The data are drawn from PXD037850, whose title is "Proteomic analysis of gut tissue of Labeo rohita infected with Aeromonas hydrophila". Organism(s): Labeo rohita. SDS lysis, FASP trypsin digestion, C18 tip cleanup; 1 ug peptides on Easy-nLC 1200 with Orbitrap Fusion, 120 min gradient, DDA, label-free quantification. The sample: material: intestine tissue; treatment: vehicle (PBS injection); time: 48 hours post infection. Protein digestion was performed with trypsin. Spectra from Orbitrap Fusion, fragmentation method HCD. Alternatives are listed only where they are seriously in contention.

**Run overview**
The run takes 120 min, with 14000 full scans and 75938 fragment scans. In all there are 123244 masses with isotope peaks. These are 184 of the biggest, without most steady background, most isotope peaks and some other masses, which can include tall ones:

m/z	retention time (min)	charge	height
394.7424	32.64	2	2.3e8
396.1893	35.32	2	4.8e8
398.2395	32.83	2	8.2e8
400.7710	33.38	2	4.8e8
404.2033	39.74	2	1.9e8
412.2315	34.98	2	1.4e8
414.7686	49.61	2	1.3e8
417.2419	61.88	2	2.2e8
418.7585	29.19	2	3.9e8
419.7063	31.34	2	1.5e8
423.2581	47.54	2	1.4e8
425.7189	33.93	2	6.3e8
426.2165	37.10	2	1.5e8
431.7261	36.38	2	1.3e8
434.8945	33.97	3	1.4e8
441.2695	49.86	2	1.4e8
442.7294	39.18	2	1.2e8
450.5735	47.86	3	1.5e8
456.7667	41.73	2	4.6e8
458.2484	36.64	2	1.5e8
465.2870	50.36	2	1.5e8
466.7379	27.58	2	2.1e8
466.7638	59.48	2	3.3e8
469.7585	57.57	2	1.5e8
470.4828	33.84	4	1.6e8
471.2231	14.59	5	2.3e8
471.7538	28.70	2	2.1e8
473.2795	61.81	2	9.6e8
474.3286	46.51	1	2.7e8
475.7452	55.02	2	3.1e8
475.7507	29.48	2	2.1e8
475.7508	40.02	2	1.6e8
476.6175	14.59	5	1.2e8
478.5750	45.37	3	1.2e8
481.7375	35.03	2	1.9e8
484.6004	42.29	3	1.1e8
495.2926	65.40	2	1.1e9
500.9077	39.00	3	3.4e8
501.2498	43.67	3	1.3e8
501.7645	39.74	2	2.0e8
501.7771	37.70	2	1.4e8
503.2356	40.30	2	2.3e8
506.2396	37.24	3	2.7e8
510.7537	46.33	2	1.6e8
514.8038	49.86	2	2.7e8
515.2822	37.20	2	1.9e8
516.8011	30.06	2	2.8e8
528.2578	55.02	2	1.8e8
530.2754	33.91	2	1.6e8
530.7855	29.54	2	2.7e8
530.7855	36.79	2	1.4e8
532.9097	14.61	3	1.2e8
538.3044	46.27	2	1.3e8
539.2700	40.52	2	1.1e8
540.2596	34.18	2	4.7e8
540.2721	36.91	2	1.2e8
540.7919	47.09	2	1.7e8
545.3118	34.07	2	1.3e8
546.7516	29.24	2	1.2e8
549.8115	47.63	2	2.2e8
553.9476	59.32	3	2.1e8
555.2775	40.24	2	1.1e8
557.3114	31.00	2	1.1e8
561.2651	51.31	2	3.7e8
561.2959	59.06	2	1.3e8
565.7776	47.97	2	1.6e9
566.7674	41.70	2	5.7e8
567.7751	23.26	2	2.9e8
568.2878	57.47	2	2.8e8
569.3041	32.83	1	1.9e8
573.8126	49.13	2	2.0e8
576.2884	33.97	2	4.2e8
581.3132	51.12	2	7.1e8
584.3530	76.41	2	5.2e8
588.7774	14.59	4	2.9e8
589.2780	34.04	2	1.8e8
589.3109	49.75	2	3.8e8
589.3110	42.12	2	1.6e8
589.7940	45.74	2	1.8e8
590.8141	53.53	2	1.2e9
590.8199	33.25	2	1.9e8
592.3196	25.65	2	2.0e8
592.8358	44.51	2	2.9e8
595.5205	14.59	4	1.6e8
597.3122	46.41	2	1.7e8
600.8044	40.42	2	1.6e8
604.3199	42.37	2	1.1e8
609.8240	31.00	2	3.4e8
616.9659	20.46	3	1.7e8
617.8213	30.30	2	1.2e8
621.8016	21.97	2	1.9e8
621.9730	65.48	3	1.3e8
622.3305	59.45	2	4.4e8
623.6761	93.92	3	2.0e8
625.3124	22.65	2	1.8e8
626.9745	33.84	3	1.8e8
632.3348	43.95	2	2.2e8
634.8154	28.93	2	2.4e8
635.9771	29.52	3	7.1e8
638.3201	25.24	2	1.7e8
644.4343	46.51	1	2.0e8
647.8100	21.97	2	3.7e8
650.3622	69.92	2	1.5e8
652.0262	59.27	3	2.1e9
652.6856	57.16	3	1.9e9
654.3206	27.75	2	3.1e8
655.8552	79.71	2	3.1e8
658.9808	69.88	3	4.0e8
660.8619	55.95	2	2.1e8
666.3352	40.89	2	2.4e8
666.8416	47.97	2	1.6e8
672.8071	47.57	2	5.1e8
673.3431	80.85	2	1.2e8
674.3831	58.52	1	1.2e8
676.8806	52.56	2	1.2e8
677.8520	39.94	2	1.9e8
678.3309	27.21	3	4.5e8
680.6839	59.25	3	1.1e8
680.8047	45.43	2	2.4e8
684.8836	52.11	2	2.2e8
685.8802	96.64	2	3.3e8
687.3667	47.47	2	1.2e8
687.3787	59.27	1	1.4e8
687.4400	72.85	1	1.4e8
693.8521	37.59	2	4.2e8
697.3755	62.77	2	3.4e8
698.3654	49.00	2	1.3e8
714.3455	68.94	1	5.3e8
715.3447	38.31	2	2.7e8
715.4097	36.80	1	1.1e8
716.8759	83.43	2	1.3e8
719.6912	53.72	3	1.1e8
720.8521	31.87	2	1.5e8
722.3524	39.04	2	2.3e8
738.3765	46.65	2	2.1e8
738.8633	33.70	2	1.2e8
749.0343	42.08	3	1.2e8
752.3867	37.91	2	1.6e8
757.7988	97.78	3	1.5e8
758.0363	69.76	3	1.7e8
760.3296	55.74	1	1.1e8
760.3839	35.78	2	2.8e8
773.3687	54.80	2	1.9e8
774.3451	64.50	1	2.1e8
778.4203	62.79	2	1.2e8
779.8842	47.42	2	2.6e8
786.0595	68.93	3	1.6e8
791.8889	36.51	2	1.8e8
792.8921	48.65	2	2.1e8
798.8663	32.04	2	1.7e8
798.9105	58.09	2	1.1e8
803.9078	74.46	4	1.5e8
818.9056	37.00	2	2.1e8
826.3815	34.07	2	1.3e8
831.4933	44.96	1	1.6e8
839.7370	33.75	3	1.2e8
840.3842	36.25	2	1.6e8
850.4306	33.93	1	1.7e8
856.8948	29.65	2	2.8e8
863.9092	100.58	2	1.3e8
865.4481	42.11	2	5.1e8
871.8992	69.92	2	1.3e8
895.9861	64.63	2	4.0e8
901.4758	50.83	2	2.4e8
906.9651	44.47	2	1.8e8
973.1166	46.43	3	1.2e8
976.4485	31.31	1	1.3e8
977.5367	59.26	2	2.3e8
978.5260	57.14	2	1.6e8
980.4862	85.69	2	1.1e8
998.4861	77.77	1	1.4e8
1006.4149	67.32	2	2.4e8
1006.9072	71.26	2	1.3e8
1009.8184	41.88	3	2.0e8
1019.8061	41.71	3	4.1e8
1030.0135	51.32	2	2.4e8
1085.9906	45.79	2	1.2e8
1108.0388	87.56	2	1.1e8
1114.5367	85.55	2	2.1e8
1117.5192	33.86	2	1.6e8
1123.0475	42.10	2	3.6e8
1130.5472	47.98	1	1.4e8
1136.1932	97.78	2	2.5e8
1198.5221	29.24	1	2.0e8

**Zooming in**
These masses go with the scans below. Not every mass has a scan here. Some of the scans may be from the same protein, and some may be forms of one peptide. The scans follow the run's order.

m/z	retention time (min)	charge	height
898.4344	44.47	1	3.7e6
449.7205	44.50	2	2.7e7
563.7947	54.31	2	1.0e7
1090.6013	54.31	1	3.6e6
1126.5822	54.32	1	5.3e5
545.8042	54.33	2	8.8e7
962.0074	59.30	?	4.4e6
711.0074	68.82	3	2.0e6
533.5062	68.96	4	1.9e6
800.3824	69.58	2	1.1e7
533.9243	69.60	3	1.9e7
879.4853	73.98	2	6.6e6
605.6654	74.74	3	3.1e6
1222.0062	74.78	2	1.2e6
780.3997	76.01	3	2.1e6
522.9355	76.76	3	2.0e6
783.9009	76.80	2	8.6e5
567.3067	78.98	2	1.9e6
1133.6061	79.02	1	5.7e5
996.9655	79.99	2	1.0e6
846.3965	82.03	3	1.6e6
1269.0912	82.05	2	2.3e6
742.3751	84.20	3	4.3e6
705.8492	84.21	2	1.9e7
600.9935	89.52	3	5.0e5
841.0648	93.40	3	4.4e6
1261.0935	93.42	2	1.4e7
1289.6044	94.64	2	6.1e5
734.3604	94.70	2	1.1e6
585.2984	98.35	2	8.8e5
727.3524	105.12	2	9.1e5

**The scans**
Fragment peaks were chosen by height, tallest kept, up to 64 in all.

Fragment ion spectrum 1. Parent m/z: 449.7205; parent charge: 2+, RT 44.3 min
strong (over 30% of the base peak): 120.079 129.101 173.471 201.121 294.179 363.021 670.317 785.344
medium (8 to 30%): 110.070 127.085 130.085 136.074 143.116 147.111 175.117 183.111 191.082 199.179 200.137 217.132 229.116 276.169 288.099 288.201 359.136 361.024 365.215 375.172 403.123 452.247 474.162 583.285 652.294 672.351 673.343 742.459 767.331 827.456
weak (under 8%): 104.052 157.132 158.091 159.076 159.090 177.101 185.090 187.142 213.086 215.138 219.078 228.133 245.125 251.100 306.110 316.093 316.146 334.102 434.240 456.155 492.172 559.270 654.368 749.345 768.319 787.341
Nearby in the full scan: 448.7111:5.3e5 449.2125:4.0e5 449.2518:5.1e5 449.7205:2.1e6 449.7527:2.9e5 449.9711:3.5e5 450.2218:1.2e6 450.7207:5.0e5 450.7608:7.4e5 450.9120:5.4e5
Assigned peaks:
Imm-M: 104.052
Imm-F: 120.079
y1-H2O: 129.101
y1-NH3: 130.085
y1: 147.111
internal SA: 159.076
internal SM-CO: 191.082
a2: 201.121
internal SM: 219.078
b2: 229.116
y2-H2O: 276.169
internal SMS-H2O: 288.099
y2: 294.179
internal SMS: 306.110
internal DSM-H2O: 316.093
b3: 316.146
internal DSM: 334.102
y3: 365.215
y4-H2O: 434.240
y4: 452.247
y5: 583.285
y6: 670.317
y7-H2O: 767.331
y7-NH3: 768.319
y7: 785.344
Best match: IDSMSAFK
Chance of being right: 0.99
Protein: Phosphorylase b kinase regulatory subunit (ROHU_015029, A0A498NR97)

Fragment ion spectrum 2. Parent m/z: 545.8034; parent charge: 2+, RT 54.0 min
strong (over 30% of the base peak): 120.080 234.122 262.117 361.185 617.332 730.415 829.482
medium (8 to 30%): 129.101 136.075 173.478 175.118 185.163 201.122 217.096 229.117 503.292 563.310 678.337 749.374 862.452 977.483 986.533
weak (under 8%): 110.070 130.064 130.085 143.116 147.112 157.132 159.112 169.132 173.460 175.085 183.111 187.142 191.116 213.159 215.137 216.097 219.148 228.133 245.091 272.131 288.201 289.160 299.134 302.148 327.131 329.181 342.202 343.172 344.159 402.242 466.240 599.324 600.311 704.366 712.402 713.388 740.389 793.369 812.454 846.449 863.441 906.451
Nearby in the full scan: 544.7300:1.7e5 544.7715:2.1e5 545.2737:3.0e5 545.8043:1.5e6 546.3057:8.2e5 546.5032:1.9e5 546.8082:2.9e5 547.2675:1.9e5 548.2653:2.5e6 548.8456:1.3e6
Assigned peaks:
Imm-F: 120.080
y1: 175.118
internal VI-CO: 185.163
internal TI-CO: 187.142
internal VI: 213.159
internal TI: 215.137
internal NT: 216.097
internal IN: 228.133
a2: 234.122
b2-NH3: 245.091
b2: 262.117
y2-NH3: 272.131
y2: 289.160
internal INT: 329.181
b3-H2O: 343.172
b3-NH3: 344.159
b3: 361.185
y3: 402.242
y4: 503.292
y5-H2O: 599.324
y5-NH3: 600.311
y5: 617.332
y6-H2O: 712.402
y6-NH3: 713.388
y6: 730.415
y7-NH3: 812.454
y7: 829.482
Best match: NFVINTINR
Chance of being right: 0.99
Protein: Phosphorylase b kinase regulatory subunit (ROHU_015029, A0A498NR97)

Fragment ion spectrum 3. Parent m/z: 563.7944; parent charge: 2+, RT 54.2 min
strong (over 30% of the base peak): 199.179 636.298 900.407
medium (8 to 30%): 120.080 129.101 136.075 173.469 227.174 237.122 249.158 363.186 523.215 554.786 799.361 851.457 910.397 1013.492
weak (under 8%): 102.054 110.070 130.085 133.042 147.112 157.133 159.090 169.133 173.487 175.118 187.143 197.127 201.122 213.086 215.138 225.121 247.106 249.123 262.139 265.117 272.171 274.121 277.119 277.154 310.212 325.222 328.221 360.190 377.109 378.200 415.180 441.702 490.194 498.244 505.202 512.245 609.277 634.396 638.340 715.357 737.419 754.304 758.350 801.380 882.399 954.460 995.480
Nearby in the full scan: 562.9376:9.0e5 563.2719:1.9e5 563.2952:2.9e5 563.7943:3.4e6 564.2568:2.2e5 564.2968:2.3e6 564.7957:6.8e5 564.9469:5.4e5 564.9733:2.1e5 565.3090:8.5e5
Assigned peaks:
y1-H2O: 129.101
y1-NH3: 130.085
Imm-C(cam): 133.042
Imm-Y: 136.075
y1: 147.112
internal LT-CO: 187.143
internal LT-H2O: 197.127
a2: 199.179
internal LT: 215.138
b2: 227.174
internal TY-CO: 237.122
internal TY-H2O: 247.106
internal YL-CO: 249.158
y2: 262.139
internal TY: 265.117
internal LC[+57.0215]: 274.121
internal YL: 277.154
b3-H2O: 310.212
b3: 328.221
internal LTY-H2O: 360.190
y3: 363.186
internal C[+57.0215]TD: 377.109
internal LTY: 378.200
y7-H2O^2+: 441.702
internal LC[+57.0215]TD: 490.194
y8-H2O^2+: 498.244
y4-H2O: 505.202
y4: 523.215
precursor-H2O^2+: 554.786
y5: 636.298
y6: 799.361
y7-H2O: 882.399
y7: 900.407
y8-H2O: 995.480
y8: 1013.492
Best match: LLTYLC[+57.0215]TDK
Chance of being right: 0.99
Protein: Phosphorylase b kinase regulatory subunit (ROHU_015029, A0A498NR97)

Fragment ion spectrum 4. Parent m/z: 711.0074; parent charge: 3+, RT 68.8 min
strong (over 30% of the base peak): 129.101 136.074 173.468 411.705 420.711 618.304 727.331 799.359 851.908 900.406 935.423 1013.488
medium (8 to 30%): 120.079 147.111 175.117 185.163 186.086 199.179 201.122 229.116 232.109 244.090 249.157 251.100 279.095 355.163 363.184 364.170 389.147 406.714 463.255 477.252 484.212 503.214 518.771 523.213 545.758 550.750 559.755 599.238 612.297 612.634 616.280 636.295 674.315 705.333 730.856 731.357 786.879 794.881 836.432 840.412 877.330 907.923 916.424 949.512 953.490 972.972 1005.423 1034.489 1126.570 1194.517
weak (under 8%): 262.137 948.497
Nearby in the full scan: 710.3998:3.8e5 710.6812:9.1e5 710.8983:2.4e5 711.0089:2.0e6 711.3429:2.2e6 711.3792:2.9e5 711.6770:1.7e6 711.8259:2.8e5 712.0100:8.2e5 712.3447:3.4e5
Against scan 3, this peptide measures about 1004.43 Da heavier. Shared peaks include that scan's y1, y2, y3, y4, y5, y6, y7 and y8.
Assigned peaks:
y1-H2O: 129.101
Imm-Y: 136.074
y1: 147.111
a2: 251.100
y2: 262.137
b2: 279.095
y3: 363.184
internal DPRD: 484.212
b8^2+: 503.214
y4: 523.213
b9-H2O^2+: 550.750
b9^2+: 559.755
internal PRDDD: 599.238
y15^3+: 618.304
y5: 636.295
internal PRDDDK: 727.331
y6: 799.359
b7: 877.330
y7: 900.406
b15^2+: 935.423
b8: 1005.423
y8: 1013.488
y9: 1126.570
Best match: YDPRDDDKLLTYLC[+57.0215]TDK
Chance of being right: 0.99
Protein: Phosphorylase b kinase regulatory subunit (ROHU_015029, A0A498NR97)

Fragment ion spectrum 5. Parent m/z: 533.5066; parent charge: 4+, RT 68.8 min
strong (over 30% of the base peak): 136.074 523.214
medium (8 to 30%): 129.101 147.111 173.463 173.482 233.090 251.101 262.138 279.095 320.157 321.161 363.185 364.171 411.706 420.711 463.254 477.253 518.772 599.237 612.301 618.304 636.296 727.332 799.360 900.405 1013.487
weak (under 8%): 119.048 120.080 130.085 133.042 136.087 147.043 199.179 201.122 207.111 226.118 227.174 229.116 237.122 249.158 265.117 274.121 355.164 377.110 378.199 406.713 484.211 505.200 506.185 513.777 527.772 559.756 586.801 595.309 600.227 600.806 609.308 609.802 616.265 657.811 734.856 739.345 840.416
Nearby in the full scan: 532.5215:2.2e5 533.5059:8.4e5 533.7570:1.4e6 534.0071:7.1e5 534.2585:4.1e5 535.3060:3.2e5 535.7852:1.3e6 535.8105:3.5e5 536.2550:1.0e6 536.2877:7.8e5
The same neutral mass as scan 4, at another charge and at about the same time. Shared peaks include that scan's y2, y3, y4, y5, y6, y7, y8 and y15^3+.
Assigned peaks:
y1-H2O: 129.101
y1-NH3: 130.085
Imm-C(cam): 133.042
Imm-Y: 136.074
y1: 147.111
internal LL-CO: 199.179
internal LL: 227.174
internal TY-CO: 237.122
a2: 251.101
y2: 262.138
internal TY: 265.117
internal LC[+57.0215]: 274.121
b2: 279.095
y3: 363.185
internal C[+57.0215]TD: 377.110
internal LTY: 378.199
internal DPRD: 484.211
y4-H2O: 505.200
y4-NH3: 506.185
y4: 523.214
b9^2+: 559.756
internal PRDDD: 599.237
y15^3+: 618.304
y5: 636.296
b11-H2O^2+: 657.811
internal PRDDDK: 727.332
b12-H2O^2+: 739.345
y6: 799.360
y7: 900.405
y8: 1013.487
Best match: YDPRDDDKLLTYLC[+57.0215]TDK
Chance of being right: 0.99
Protein: Phosphorylase b kinase regulatory subunit (ROHU_015029, A0A498NR97)

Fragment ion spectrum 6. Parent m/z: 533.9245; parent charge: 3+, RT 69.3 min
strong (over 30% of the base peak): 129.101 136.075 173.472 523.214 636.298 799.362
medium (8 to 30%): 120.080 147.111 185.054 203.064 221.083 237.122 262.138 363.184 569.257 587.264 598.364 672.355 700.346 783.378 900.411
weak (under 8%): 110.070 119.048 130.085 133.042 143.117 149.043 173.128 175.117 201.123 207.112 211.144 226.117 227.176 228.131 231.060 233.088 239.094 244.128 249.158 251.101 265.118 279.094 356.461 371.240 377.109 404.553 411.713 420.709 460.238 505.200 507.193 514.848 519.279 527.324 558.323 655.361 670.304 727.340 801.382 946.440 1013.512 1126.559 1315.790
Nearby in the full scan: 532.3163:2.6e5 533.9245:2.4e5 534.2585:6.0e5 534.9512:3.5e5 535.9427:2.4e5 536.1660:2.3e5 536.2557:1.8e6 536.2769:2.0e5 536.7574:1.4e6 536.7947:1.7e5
Against scan 3, this peptide measures about 473.18 Da heavier. The peaks in common include that scan's y1, y2, y3, y4, y5, y6 and y7. Shifted by that mass: that scan's b2 to 700.346 (b6 here).
Assigned peaks:
y1-H2O: 129.101
y1-NH3: 130.085
Imm-C(cam): 133.042
Imm-Y: 136.075
y1: 147.111
a2: 203.064
internal LL: 227.176
b2: 231.060
internal TY-CO: 237.122
y2-H2O: 244.128
y2: 262.138
internal TY: 265.118
y3: 363.184
internal C[+57.0215]TD: 377.109
y4-H2O: 505.200
y4: 523.214
b5-H2O: 569.257
b5: 587.264
y5: 636.298
a6: 672.355
b6: 700.346
b7-H2O: 783.378
y6: 799.362
y7: 900.411
b8-H2O: 946.440
Best match: DDDKLLTYLC[+57.0215]TDK
Chance of being right: 0.99
Protein: Phosphorylase b kinase regulatory subunit (ROHU_015029, A0A498NR97)

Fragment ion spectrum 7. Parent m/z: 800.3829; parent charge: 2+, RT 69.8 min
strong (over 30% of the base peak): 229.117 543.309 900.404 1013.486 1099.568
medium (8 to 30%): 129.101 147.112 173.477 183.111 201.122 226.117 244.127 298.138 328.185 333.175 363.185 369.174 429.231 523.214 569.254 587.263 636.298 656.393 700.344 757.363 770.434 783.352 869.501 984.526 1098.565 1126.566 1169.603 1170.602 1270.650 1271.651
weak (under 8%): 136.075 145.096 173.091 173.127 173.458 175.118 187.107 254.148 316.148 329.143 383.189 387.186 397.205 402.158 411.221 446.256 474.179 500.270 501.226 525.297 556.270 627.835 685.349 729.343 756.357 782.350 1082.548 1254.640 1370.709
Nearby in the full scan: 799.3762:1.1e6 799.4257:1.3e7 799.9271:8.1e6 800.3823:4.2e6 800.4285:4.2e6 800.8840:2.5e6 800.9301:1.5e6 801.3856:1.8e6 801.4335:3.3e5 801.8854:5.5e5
Same neutral mass as scan 6, in a different charge state and at about the same time. Recurring here: scan 6's b5, b6, y1, y3, y4, y5 and y7.
Assigned peaks:
y1-H2O: 129.101
Imm-Y: 136.075
y1: 147.112
y2-H2O: 244.127
y3: 363.185
b4: 474.179
y4: 523.214
b5-H2O: 569.254
b5: 587.263
y10^2+: 627.835
y5: 636.298
y11^2+: 685.349
b6: 700.344
y7: 900.404
y8: 1013.486
y9: 1126.566
Best match: DDDKLLTYLC[+57.0215]TDK
Chance of being right: 0.99
Protein: Phosphorylase b kinase regulatory subunit (ROHU_015029, A0A498NR97)
Likely interfering peptide: IDVTANDVNLPLGEK, 2+, precursor 799.43. Ions: b2 229.117, b3 328.185, y3 333.175, b4 429.231, y4 446.256, b5 500.270, y5 543.309, y6 656.393, y7 770.434, y8 869.501, y9 984.526, y10 1098.565, y11 1169.603, y12 1270.650

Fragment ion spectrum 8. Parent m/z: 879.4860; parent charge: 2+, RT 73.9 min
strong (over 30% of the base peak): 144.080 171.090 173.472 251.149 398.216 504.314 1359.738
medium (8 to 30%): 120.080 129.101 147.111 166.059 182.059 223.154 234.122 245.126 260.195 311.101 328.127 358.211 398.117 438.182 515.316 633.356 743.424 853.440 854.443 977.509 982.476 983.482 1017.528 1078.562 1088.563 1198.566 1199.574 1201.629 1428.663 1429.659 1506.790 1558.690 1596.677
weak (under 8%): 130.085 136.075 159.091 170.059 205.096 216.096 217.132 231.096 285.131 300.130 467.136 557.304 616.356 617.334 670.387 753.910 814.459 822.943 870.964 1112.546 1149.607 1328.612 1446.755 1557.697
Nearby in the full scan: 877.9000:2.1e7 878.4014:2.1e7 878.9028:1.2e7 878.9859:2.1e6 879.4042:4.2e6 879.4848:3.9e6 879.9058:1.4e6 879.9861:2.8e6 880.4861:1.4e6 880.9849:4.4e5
Assigned peaks:
y1-H2O: 129.101
y1-NH3: 130.085
y1: 147.111
Imm-W: 159.091
y2: 260.195
y5: 515.316
b4: 557.304
y6: 616.356
b5: 670.387
precursor-NH3^2+: 870.964
y10: 1017.528
y11: 1088.563
Best match: KLEWIAGGTWTPSALK
Chance of being right: 0.90
Protein: Phosphorylase b kinase regulatory subunit (ROHU_015029, A0A498NR97)
Likely interfering peptide: IHFPLATYAPVISAEK, 2+, precursor 878.99. Ions: b2 251.149, b3 398.216, y7 743.424, y8 814.459, y10 1078.562, y11 1149.607, y13 1359.738

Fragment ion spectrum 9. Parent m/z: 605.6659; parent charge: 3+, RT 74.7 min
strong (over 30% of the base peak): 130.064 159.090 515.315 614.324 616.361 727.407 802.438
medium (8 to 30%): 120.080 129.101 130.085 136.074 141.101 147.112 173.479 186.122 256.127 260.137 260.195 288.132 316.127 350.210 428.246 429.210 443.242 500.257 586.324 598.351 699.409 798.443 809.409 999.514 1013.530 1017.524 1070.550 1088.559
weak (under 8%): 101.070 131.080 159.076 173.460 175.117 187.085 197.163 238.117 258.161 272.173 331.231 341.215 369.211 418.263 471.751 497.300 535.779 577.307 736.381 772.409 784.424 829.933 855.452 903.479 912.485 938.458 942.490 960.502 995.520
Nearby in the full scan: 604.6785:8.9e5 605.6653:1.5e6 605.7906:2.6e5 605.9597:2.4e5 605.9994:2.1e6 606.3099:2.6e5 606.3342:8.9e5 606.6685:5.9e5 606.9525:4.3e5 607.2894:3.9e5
Against scan 8, the neutral mass is about 57.02 Da heavier. Shared peaks include scan 8's y1, y2, y5, y6, y10 and y11. Moved by the same mass: that scan's b4 to 614.324, b5 to 727.407.
Assigned peaks:
y1-H2O: 129.101
y1-NH3: 130.085
internal GT-CO: 131.080
b2-H2O^2+: 141.101
y1: 147.112
internal GT: 159.076
Imm-W: 159.090
b1: 186.122
internal PSA-H2O: 238.117
internal PSA: 256.127
y5^2+: 258.161
internal TW-CO: 260.137
y2: 260.195
internal TW: 288.132
internal EW: 316.127
y3: 331.231
internal PSAL: 369.211
y4: 418.263
b3: 428.246
internal LEW: 429.210
y8-H2O^2+: 443.242
y9-H2O^2+: 471.751
y5-H2O: 497.300
y10-H2O^2+: 500.257
y5: 515.315
y11-H2O^2+: 535.779
y6-H2O: 598.351
b4: 614.324
y6: 616.361
a5: 699.409
b5: 727.407
y7-H2O: 784.424
b6: 798.443
y7: 802.438
y8: 903.479
b8: 912.485
y9-H2O: 942.490
y9: 960.502
b9-H2O: 995.520
y10-H2O: 999.514
b9: 1013.530
y10: 1017.524
y11-H2O: 1070.550
y11: 1088.559
Best match: [+57.0215]-KLEWIAGGTWTPSALK
Chance of being right: 0.80
Alternatives: K[+57.0215]LEWIAGGTWTPSALK - 0.05
Too few site-determining ions to place the modification firmly.
Protein: Phosphorylase b kinase regulatory subunit (ROHU_015029, A0A498NR97)

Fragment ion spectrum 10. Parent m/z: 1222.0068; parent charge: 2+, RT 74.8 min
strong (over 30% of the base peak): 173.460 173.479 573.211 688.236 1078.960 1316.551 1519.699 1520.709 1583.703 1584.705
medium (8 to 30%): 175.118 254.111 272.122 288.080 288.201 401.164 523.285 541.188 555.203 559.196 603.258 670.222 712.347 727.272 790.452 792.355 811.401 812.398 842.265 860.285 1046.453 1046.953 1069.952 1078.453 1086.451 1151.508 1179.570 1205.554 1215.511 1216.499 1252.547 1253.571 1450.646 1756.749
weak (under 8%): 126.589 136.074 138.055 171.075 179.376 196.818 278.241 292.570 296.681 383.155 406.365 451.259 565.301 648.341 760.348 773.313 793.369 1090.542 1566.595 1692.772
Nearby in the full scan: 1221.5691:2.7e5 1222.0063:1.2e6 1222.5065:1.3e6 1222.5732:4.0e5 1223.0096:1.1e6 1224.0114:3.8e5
Assigned peaks:
Imm-Y: 136.074
y1: 175.118
internal P[+15.9949]GT-H2O: 254.111
internal P[+15.9949]GT: 272.122
b3: 288.080
y2: 288.201
internal P[+15.9949]GTE: 401.164
y3: 451.259
b6-H2O: 541.188
b6: 559.196
y4: 565.301
internal P[+15.9949]GTEGD: 573.211
y5-CH4SO: 648.341
b7-H2O: 670.222
b7: 688.236
y5: 712.347
y13^2+: 792.355
y6: 811.401
y6 iso1: 812.398
b9-H2O: 842.265
b9: 860.285
y19-CH4SO^2+: 1046.453
y19-CH4SO^2+ iso1: 1046.953
y19-NH3^2+: 1069.952
y19^2+: 1078.453
y19^2+ iso1: 1078.960
y8: 1086.451
y9-CH4SO: 1151.508
y9: 1215.511
y10-CH4SO: 1252.547
y10: 1316.551
y13-CH4SO: 1519.699
y13-CH4SO iso1: 1520.709
y13: 1583.703
y13 iso1: 1584.705
Best match: DGDP[+15.9949]GTEGDPGLTEC[+57.0215]DVM[+15.9949]NYIR
Chance of being right: 0.70
Protein: Phosphorylase b kinase regulatory subunit (ROHU_015029, A0A498NR97), if the peptide is right

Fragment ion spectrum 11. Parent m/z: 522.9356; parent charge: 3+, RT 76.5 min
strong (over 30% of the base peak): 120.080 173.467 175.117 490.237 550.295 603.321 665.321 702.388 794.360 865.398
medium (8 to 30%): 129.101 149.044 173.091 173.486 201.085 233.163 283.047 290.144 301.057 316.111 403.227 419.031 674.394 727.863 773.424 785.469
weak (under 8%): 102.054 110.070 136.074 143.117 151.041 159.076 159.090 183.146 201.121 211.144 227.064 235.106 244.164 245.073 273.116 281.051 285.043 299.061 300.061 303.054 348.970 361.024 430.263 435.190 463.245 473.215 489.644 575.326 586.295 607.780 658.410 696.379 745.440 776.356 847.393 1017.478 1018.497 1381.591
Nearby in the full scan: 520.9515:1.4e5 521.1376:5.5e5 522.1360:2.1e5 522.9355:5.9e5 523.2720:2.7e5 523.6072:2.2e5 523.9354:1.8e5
Assigned peaks:
Imm-E: 102.054
Imm-F: 120.080
internal AE-CO: 173.091
y1: 175.117
internal AE: 201.085
internal ED-H2O: 227.064
internal ED: 245.073
y2-NH3: 273.116
y2: 290.144
internal AED: 316.111
y3: 403.227
b4-NH3: 473.215
b4: 490.237
y4: 550.295
a5: 575.326
b5-NH3: 586.295
b5: 603.321
y5: 665.321
a6: 674.394
b6: 702.388
b7: 773.424
y6-H2O: 776.356
y6: 794.360
y7-H2O: 847.393
y7: 865.398
Best match: RFADLVAEDFIDR
Chance of being right: 0.99
Protein: Phosphorylase b kinase regulatory subunit (ROHU_015029, A0A498NR97)

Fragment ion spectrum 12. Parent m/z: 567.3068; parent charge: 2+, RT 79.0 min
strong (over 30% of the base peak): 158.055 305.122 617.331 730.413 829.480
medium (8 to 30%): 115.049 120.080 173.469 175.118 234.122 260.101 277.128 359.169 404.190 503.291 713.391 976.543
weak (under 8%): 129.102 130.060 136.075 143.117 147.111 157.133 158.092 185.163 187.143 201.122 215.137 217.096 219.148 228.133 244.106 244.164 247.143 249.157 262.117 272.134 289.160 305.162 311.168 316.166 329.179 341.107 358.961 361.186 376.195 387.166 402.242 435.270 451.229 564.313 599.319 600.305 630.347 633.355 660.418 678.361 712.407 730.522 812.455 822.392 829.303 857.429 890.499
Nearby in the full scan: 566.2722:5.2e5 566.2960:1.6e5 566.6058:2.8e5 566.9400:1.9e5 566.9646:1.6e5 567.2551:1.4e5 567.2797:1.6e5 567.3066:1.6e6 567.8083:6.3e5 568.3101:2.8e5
Relative to scan 2, this peptide measures about 43.01 Da heavier. The peaks in common include that scan's y1, y2, y3, y4, y5, y6 and y7. Moved by the same mass: that scan's b2 to 305.122, b3 to 404.190.
Assigned peaks:
Imm-F: 120.080
a1: 130.060
b1: 158.055
y1-NH3: 158.092
y1: 175.118
internal TI-CO: 187.143
internal TI: 215.137
internal FV-CO: 219.148
internal IN: 228.133
internal FV: 247.143
y2-NH3: 272.134
a2: 277.128
y2: 289.160
b2: 305.122
internal INT-H2O: 311.168
internal INT: 329.179
a3: 376.195
b3-NH3: 387.166
y3: 402.242
b3: 404.190
y4: 503.291
y5-H2O: 599.319
y5-NH3: 600.305
y5: 617.331
y6-H2O: 712.407
y6-NH3: 713.391
y6: 730.413
y7-NH3: 812.455
y7: 829.480
y8: 976.543
Best match: [+43.0058]-NFVINTINR
Chance of being right: 0.90
Protein: Phosphorylase b kinase regulatory subunit (ROHU_015029, A0A498NR97)

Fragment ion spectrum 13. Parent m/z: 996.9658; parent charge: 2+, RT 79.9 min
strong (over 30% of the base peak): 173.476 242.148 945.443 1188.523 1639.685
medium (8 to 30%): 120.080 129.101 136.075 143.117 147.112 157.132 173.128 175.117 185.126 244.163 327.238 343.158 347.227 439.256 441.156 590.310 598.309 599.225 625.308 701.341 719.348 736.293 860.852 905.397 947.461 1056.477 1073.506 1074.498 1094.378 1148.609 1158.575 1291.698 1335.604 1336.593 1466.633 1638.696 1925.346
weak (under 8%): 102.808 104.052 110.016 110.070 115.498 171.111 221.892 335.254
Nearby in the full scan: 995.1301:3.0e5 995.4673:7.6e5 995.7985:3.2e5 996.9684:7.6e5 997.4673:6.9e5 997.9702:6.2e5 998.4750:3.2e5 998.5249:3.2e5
Assigned peaks:
Imm-M: 104.052
Imm-F: 120.080
y1-H2O: 129.101
internal IG-CO: 143.117
y1: 147.112
a2: 157.132
internal IG: 171.111
b2: 185.126
b3: 242.148
internal GIGD: 343.158
y3: 347.227
y5: 590.310
internal PEENE: 599.225
y6-H2O: 701.341
y6: 719.348
y8: 945.443
y9-NH3: 1056.477
y9: 1073.506
y10: 1188.523
y11: 1335.604
y12: 1466.633
y14: 1638.696
y14 iso1: 1639.685
Best match: AIGIGDMFDQPEENESLK
Chance of being right: 0.99
Protein: Phosphorylase b kinase regulatory subunit (ROHU_015029, A0A498NR97)

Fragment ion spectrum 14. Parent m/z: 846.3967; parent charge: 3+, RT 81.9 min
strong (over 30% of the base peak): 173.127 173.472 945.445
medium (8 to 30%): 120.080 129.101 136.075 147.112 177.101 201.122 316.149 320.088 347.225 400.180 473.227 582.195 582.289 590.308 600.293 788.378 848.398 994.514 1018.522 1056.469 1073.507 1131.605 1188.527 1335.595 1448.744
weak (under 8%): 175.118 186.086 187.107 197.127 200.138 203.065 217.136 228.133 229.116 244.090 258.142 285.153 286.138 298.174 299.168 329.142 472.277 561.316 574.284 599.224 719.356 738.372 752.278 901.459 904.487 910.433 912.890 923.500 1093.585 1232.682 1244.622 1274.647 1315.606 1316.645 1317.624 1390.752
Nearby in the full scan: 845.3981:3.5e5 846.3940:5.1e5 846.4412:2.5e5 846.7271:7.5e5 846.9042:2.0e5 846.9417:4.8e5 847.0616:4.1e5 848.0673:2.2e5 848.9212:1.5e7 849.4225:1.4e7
Compared with scan 13, this peptide measures about 544.25 Da heavier. The peaks in common include that scan's y1, y3, y5, y6, y8, y9, y10 and y11.
Assigned peaks:
Imm-F: 120.080
y1-H2O: 129.101
y1: 147.112
a2: 173.127
internal NA: 186.086
b2: 201.122
internal GIG: 228.133
internal ID: 229.116
internal DQ: 244.090
internal VNA: 285.153
internal IGD: 286.138
internal NAI: 299.168
b3: 316.149
internal GDM[+15.9949]: 320.088
internal DVN: 329.142
y3: 347.225
internal DVNA: 400.180
y8^2+: 473.227
b6-H2O: 582.289
y5: 590.308
internal PEENE: 599.224
b6: 600.293
y6: 719.356
y7: 848.398
y16^2+: 912.890
y8: 945.445
y9-NH3: 1056.469
y9: 1073.507
y10: 1188.527
y11: 1335.595
Best match: SIDVNAIGIGDM[+15.9949]FDQPEENESLK
Chance of being right: 0.99
Protein: Phosphorylase b kinase regulatory subunit (ROHU_015029, A0A498NR97)

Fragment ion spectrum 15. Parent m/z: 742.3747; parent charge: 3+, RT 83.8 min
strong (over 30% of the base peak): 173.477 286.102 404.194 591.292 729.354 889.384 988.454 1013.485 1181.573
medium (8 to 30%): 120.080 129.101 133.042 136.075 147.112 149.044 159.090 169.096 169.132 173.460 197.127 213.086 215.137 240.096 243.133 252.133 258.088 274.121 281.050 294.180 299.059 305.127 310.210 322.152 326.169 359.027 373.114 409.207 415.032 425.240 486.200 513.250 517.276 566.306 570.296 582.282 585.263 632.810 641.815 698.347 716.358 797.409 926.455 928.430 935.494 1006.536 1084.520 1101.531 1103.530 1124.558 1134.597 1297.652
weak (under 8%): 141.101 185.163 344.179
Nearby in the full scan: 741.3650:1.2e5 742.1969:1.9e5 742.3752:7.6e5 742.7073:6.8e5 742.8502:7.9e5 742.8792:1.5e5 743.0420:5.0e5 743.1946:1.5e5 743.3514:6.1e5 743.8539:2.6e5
Assigned peaks:
y1-H2O: 129.101
Imm-C(cam): 133.042
y1: 147.112
a2: 215.137
b2: 243.133
internal PVI: 310.210
b3-H2O: 326.169
b3: 344.179
internal C[+57.0215]PD: 373.114
y3: 404.194
internal PDPV: 409.207
b4-H2O: 425.240
internal LC[+57.0215]PD: 486.200
y4: 517.276
b6-H2O: 698.347
b6: 716.358
y6: 729.354
y7: 889.384
b8: 928.430
y8: 988.454
y9: 1101.531
b10: 1124.558
y11: 1297.652
Best match: IETVLC[+57.0215]PDPVIVC[+57.0215]PDLPC[+57.0215]K
Chance of being right: 0.99
Protein: Phosphorylase b kinase regulatory subunit (ROHU_015029, A0A498NR97)
Likely interfering peptide: DSTPASEVQEFFK, 2+, precursor 742.85. Ions: y2 294.180, y6 797.409, y7 926.455, y8 1013.485, y9 1084.520, y10 1181.573

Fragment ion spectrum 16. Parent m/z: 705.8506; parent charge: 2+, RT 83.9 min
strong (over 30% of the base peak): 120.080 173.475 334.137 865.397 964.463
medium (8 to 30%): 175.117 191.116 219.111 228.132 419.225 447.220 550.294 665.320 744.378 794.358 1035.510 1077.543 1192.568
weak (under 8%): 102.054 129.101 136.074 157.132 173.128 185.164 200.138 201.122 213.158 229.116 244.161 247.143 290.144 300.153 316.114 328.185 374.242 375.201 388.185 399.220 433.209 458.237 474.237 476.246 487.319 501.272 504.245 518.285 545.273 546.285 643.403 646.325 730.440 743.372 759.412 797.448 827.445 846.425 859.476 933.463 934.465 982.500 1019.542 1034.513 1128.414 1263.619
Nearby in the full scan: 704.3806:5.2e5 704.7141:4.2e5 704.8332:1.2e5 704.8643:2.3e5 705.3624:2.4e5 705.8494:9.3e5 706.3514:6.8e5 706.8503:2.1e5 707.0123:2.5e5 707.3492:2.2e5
Compared with scan 11, the neutral mass is about 156.10 Da lighter. Shared peaks include that scan's y1, y2, y4, y5, y6 and y7. Moved by the same mass: scan 11's b4 to 334.137 (b3 here), b5 to 447.220 (b4 here), b6 to 546.285 (b5 here).
Assigned peaks:
Imm-E: 102.054
Imm-F: 120.080
y1: 175.117
internal LV-CO: 185.164
a2: 191.116
internal DL-CO: 201.122
internal LV: 213.158
b2: 219.111
internal DL: 229.116
y2: 290.144
internal ADL: 300.153
internal DLV: 328.185
b3: 334.137
internal ADLV: 399.220
a4: 419.225
y7^2+: 433.209
b4: 447.220
b5: 546.285
y4: 550.294
y5: 665.320
y6: 794.358
y7: 865.397
y8: 964.463
y9: 1077.543
y10: 1192.568
y11: 1263.619
Best match: FADLVAEDFIDR
Chance of being right: 0.99
Protein: Phosphorylase b kinase regulatory subunit (ROHU_015029, A0A498NR97)

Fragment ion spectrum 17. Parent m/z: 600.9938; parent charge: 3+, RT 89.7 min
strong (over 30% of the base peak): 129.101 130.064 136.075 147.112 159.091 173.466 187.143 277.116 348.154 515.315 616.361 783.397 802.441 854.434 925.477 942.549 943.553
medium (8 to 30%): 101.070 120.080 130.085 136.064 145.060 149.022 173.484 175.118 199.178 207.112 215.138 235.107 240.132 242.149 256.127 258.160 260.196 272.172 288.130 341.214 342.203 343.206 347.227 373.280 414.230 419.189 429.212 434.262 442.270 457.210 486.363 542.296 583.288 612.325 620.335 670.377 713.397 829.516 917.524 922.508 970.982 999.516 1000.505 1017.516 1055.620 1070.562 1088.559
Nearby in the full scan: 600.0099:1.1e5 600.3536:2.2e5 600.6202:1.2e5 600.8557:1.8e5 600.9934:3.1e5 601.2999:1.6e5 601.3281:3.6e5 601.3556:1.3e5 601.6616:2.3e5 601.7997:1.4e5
Compared with scan 8, this peptide measures about 43.00 Da heavier. The peaks in common include scan 8's y1, y2, y5, y6, y10 and y11. Moved by the same mass: scan 8's b5 to 713.397.
Assigned peaks:
y1-H2O: 129.101
y1-NH3: 130.085
y1: 147.112
Imm-W: 159.091
internal IAG: 242.149
internal PSA: 256.127
y5^2+: 258.160
y2: 260.196
b3: 414.230
internal LEW: 429.212
y5: 515.315
internal LEWI: 542.296
b4-NH3: 583.288
y6: 616.361
b5: 713.397
y7: 802.441
b9: 999.516
y10-NH3: 1000.505
y10: 1017.516
y11-H2O: 1070.562
y11: 1088.559
Best match: [+43.0058]-KLEWIAGGTWTPSALK
Chance of being right: 0.65
Alternatives: K[+43.0058]LEWIAGGTWTPSALK - 0.10
Too few site-determining ions to place the modification firmly.
Protein: Phosphorylase b kinase regulatory subunit (ROHU_015029, A0A498NR97), if the peptide is right

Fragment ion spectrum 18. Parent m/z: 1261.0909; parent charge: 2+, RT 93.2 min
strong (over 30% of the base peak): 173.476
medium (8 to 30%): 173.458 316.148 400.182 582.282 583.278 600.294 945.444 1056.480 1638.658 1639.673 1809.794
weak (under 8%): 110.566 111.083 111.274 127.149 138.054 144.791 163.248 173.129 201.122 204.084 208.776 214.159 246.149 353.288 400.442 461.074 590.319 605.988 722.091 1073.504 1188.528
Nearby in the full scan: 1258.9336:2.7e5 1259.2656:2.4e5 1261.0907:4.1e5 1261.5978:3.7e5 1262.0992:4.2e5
Compared with scan 14, this peptide measures about 16.00 Da lighter. Shared peaks include scan 14's b2, b3, b6, y8, y9 and y10.
Assigned peaks:
a2: 173.129
b2: 201.122
b3: 316.148
internal DVNA: 400.182
b6-H2O: 582.282
b6: 600.294
y8: 945.444
y9-NH3: 1056.480
y9: 1073.504
y10: 1188.528
Best match: SIDVNAIGIGDMFDQPEENESLK
Chance of being right: 0.90
Protein: Phosphorylase b kinase regulatory subunit (ROHU_015029, A0A498NR97)

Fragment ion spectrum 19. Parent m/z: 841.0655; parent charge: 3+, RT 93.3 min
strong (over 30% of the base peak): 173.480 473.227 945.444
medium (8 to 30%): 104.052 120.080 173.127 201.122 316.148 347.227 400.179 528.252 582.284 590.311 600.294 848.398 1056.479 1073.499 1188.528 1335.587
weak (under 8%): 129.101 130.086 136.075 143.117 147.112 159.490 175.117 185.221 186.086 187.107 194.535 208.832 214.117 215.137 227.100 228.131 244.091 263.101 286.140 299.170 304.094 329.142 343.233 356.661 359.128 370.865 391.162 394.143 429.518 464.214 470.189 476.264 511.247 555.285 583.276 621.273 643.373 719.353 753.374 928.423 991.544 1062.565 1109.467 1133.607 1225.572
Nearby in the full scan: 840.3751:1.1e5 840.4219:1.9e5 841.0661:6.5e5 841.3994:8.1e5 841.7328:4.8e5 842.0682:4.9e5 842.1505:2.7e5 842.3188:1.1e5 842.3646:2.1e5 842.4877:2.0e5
Same neutral mass as scan 18, at another charge and at about the same time. Shared peaks include scan 18's b2, b3, b6, y8, y9 and y10.
Assigned peaks:
Imm-M: 104.052
Imm-F: 120.080
y1-H2O: 129.101
y1-NH3: 130.086
y1: 147.112
a2: 173.127
internal NA: 186.086
b2: 201.122
internal VN: 214.117
internal PE: 227.100
internal GIG: 228.131
internal DQ: 244.091
internal FD: 263.101
internal IGD: 286.140
internal NAI: 299.170
internal GDM: 304.094
b3: 316.148
internal DVN: 329.142
y3: 347.227
internal DMF: 394.143
internal DVNA: 400.179
y8^2+: 473.227
y4: 476.264
b5-H2O: 511.247
y9-H2O^2+: 528.252
b6-H2O: 582.284
y5: 590.311
b6: 600.294
y6: 719.353
b8-NH3: 753.374
y7: 848.398
y8-NH3: 928.423
y8: 945.444
y9-NH3: 1056.479
y9: 1073.499
y10: 1188.528
y11: 1335.587
Best match: SIDVNAIGIGDMFDQPEENESLK
Chance of being right: 0.99
Protein: Phosphorylase b kinase regulatory subunit (ROHU_015029, A0A498NR97)

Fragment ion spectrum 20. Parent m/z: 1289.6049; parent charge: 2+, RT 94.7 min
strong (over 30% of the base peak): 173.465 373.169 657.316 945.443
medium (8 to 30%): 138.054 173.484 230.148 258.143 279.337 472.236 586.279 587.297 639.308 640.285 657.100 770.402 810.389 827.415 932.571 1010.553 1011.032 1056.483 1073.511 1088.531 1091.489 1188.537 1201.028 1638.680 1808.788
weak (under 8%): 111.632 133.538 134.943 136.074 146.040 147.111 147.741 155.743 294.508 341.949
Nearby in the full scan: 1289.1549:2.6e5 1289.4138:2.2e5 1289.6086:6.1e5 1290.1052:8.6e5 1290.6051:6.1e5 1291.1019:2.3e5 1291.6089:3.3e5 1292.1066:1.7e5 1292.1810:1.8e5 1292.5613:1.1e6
Compared with scan 19, this peptide measures about 57.02 Da heavier. Recurring here: that scan's y1, y8, y9 and y10. Moved by the same mass: scan 19's b2 to 258.143, b3 to 373.169, b6 to 657.316.
Assigned peaks:
y1: 147.111
a2: 230.148
b2: 258.143
b3: 373.169
b4: 472.236
b5: 586.279
b6-H2O: 639.308
b6-NH3: 640.285
b6: 657.316
b7: 770.402
b8-NH3: 810.389
b8: 827.415
y8: 945.443
y9-NH3: 1056.483
y9: 1073.511
y10: 1188.537
y14: 1638.680
y16: 1808.788
Best match: [+57.0215]-SIDVNAIGIGDMFDQPEENESLK
Chance of being right: 0.75
Protein: Phosphorylase b kinase regulatory subunit (ROHU_015029, A0A498NR97), if the peptide is right

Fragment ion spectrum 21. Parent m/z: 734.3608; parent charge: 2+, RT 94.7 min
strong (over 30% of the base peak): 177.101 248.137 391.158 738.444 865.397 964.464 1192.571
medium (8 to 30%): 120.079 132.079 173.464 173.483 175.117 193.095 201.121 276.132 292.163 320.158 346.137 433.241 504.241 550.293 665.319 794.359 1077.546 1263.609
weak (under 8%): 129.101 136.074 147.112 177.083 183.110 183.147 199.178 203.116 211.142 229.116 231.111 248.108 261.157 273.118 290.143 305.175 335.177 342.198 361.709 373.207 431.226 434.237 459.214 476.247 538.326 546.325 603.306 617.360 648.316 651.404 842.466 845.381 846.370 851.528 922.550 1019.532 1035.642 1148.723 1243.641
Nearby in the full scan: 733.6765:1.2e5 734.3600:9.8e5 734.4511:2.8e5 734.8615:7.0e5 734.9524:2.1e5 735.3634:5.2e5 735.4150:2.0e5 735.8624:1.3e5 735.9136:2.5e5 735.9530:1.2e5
Relative to scan 16, the neutral mass is about 57.02 Da heavier. The peaks in common include scan 16's y4, y5, y6, y7, y8, y9, y10 and y11. Moved by the same mass: scan 16's b2 to 276.132, b3 to 391.158, b4 to 504.241, b5 to 603.306.
Assigned peaks:
Imm-F: 120.079
y1: 175.117
a1: 177.101
internal DL-CO: 201.121
internal DL: 229.116
a2: 248.137
internal FI: 261.157
y2-NH3: 273.118
b2: 276.132
y2: 290.143
b3: 391.158
a4: 476.247
b4: 504.241
y4: 550.293
b5: 603.306
y5: 665.319
y6: 794.359
y7: 865.397
y8: 964.464
y9: 1077.546
y10: 1192.571
y11: 1263.609
Best match: [+57.0215]-FADLVAEDFIDR
Chance of being right: 0.85
Protein: Phosphorylase b kinase regulatory subunit (ROHU_015029, A0A498NR97)

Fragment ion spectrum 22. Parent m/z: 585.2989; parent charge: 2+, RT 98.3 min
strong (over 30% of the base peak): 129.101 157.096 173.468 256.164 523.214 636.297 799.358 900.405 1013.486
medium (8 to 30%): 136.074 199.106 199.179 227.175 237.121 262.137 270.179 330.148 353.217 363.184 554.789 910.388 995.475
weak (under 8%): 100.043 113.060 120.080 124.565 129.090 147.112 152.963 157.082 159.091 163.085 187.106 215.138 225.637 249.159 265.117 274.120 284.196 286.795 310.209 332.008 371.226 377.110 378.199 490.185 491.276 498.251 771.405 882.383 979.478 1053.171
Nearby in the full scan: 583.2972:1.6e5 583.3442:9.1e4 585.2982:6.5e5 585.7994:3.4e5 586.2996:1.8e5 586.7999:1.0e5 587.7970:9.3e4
Against scan 3, the neutral mass is about 43.01 Da heavier. Recurring here: that scan's y1, y2, y3, y4, y5, y6, y7 and y8. Moved by the same mass: scan 3's b2 to 270.179, b3 to 371.226.
Assigned peaks:
a1: 129.101
Imm-Y: 136.074
y1: 147.112
b1: 157.096
internal LT: 215.138
internal TY-CO: 237.121
y2: 262.137
internal TY: 265.117
b2: 270.179
internal LC[+57.0215]: 274.120
b3-H2O: 353.217
y3: 363.184
b3: 371.226
internal C[+57.0215]TD: 377.110
internal LTY: 378.199
y4: 523.214
y5: 636.297
y6: 799.358
y7: 900.405
y8-H2O: 995.475
y8: 1013.486
Best match: [+43.0058]-LLTYLC[+57.0215]TDK
Chance of being right: 0.85
Protein: Phosphorylase b kinase regulatory subunit (ROHU_015029, A0A498NR97)

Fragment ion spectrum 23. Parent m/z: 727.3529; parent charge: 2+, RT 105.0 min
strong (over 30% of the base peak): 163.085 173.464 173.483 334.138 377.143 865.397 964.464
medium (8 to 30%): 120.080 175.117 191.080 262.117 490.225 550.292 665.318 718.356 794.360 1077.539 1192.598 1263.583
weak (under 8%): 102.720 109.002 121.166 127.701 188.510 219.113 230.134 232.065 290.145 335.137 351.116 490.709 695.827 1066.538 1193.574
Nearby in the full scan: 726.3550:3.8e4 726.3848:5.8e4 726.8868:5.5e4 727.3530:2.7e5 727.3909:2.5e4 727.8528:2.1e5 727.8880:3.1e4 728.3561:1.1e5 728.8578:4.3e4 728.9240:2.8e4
Relative to scan 21, the neutral mass is about 14.02 Da lighter. The peaks in common include scan 21's y1, y2, y4, y5, y6, y7, y8 and y9. Shifted by that mass: that scan's b2 to 262.117, b3 to 377.143, b4 to 490.225.
Assigned peaks:
Imm-F: 120.080
a1: 163.085
y1: 175.117
b1: 191.080
b2: 262.117
y2: 290.145
b3: 377.143
b4: 490.225
y4: 550.292
y5: 665.318
y6: 794.360
y7: 865.397
y8: 964.464
y9: 1077.539
Best match: [+43.0058]-FADLVAEDFIDR
Chance of being right: 0.90
Protein: Phosphorylase b kinase regulatory subunit (ROHU_015029, A0A498NR97)

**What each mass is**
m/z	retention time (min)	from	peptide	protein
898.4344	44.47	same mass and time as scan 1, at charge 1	IDSMSAFK	Phosphorylase b kinase regulatory subunit (A0A498NR97)
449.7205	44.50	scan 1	IDSMSAFK	Phosphorylase b kinase regulatory subunit (A0A498NR97)
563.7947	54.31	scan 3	LLTYLC[+57.0215]TDK	Phosphorylase b kinase regulatory subunit (A0A498NR97)
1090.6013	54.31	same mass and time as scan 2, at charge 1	NFVINTINR	Phosphorylase b kinase regulatory subunit (A0A498NR97)
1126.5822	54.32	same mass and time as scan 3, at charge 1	LLTYLC[+57.0215]TDK	Phosphorylase b kinase regulatory subunit (A0A498NR97)
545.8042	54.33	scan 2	NFVINTINR	Phosphorylase b kinase regulatory subunit (A0A498NR97)
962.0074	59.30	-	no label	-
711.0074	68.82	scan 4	YDPRDDDKLLTYLC[+57.0215]TDK	Phosphorylase b kinase regulatory subunit (A0A498NR97)
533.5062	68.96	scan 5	YDPRDDDKLLTYLC[+57.0215]TDK	Phosphorylase b kinase regulatory subunit (A0A498NR97)
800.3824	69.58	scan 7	DDDKLLTYLC[+57.0215]TDK	Phosphorylase b kinase regulatory subunit (A0A498NR97)
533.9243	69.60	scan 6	DDDKLLTYLC[+57.0215]TDK	Phosphorylase b kinase regulatory subunit (A0A498NR97)
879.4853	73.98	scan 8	KLEWIAGGTWTPSALK	Phosphorylase b kinase regulatory subunit (A0A498NR97)
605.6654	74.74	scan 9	[+57.0215]-KLEWIAGGTWTPSALK (site uncertain)	Phosphorylase b kinase regulatory subunit (A0A498NR97)
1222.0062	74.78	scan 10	DGDP[+15.9949]GTEGDPGLTEC[+57.0215]DVM[+15.9949]NYIR (uncertain)	Phosphorylase b kinase regulatory subunit (A0A498NR97), if the peptide is right
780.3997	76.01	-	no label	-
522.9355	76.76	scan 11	RFADLVAEDFIDR	Phosphorylase b kinase regulatory subunit (A0A498NR97)
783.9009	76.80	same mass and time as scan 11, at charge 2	RFADLVAEDFIDR	Phosphorylase b kinase regulatory subunit (A0A498NR97)
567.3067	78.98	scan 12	[+43.0058]-NFVINTINR	Phosphorylase b kinase regulatory subunit (A0A498NR97)
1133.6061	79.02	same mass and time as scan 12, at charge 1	[+43.0058]-NFVINTINR	Phosphorylase b kinase regulatory subunit (A0A498NR97)
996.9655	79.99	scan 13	AIGIGDMFDQPEENESLK	Phosphorylase b kinase regulatory subunit (A0A498NR97)
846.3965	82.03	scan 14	SIDVNAIGIGDM[+15.9949]FDQPEENESLK	Phosphorylase b kinase regulatory subunit (A0A498NR97)
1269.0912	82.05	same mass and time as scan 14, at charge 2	SIDVNAIGIGDM[+15.9949]FDQPEENESLK	Phosphorylase b kinase regulatory subunit (A0A498NR97)
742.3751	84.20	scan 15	IETVLC[+57.0215]PDPVIVC[+57.0215]PDLPC[+57.0215]K	Phosphorylase b kinase regulatory subunit (A0A498NR97)
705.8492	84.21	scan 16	FADLVAEDFIDR	Phosphorylase b kinase regulatory subunit (A0A498NR97)
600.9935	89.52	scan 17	[+43.0058]-KLEWIAGGTWTPSALK (uncertain)	Phosphorylase b kinase regulatory subunit (A0A498NR97), if the peptide is right
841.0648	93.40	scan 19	SIDVNAIGIGDMFDQPEENESLK	Phosphorylase b kinase regulatory subunit (A0A498NR97)
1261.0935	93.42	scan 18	SIDVNAIGIGDMFDQPEENESLK	Phosphorylase b kinase regulatory subunit (A0A498NR97)
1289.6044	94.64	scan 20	[+57.0215]-SIDVNAIGIGDMFDQPEENESLK (uncertain)	Phosphorylase b kinase regulatory subunit (A0A498NR97), if the peptide is right
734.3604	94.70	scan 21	[+57.0215]-FADLVAEDFIDR	Phosphorylase b kinase regulatory subunit (A0A498NR97)
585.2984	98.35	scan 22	[+43.0058]-LLTYLC[+57.0215]TDK	Phosphorylase b kinase regulatory subunit (A0A498NR97)
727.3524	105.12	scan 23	[+43.0058]-FADLVAEDFIDR	Phosphorylase b kinase regulatory subunit (A0A498NR97)

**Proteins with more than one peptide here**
- Scans 1, 2, 3, 4, 5, 6, 7, 8, 9, 11, 12, 13, 14, 15, 16, 18, 19, 21, 22 and 23: 11 peptides of Phosphorylase b kinase regulatory subunit (ROHU_015029, A0A498NR97). These scans cover residues 610-618, 655-662, 667-682, 709-748 and 763-794 of its 1995 residues. Scans 10, 17 and 20 may belong here too.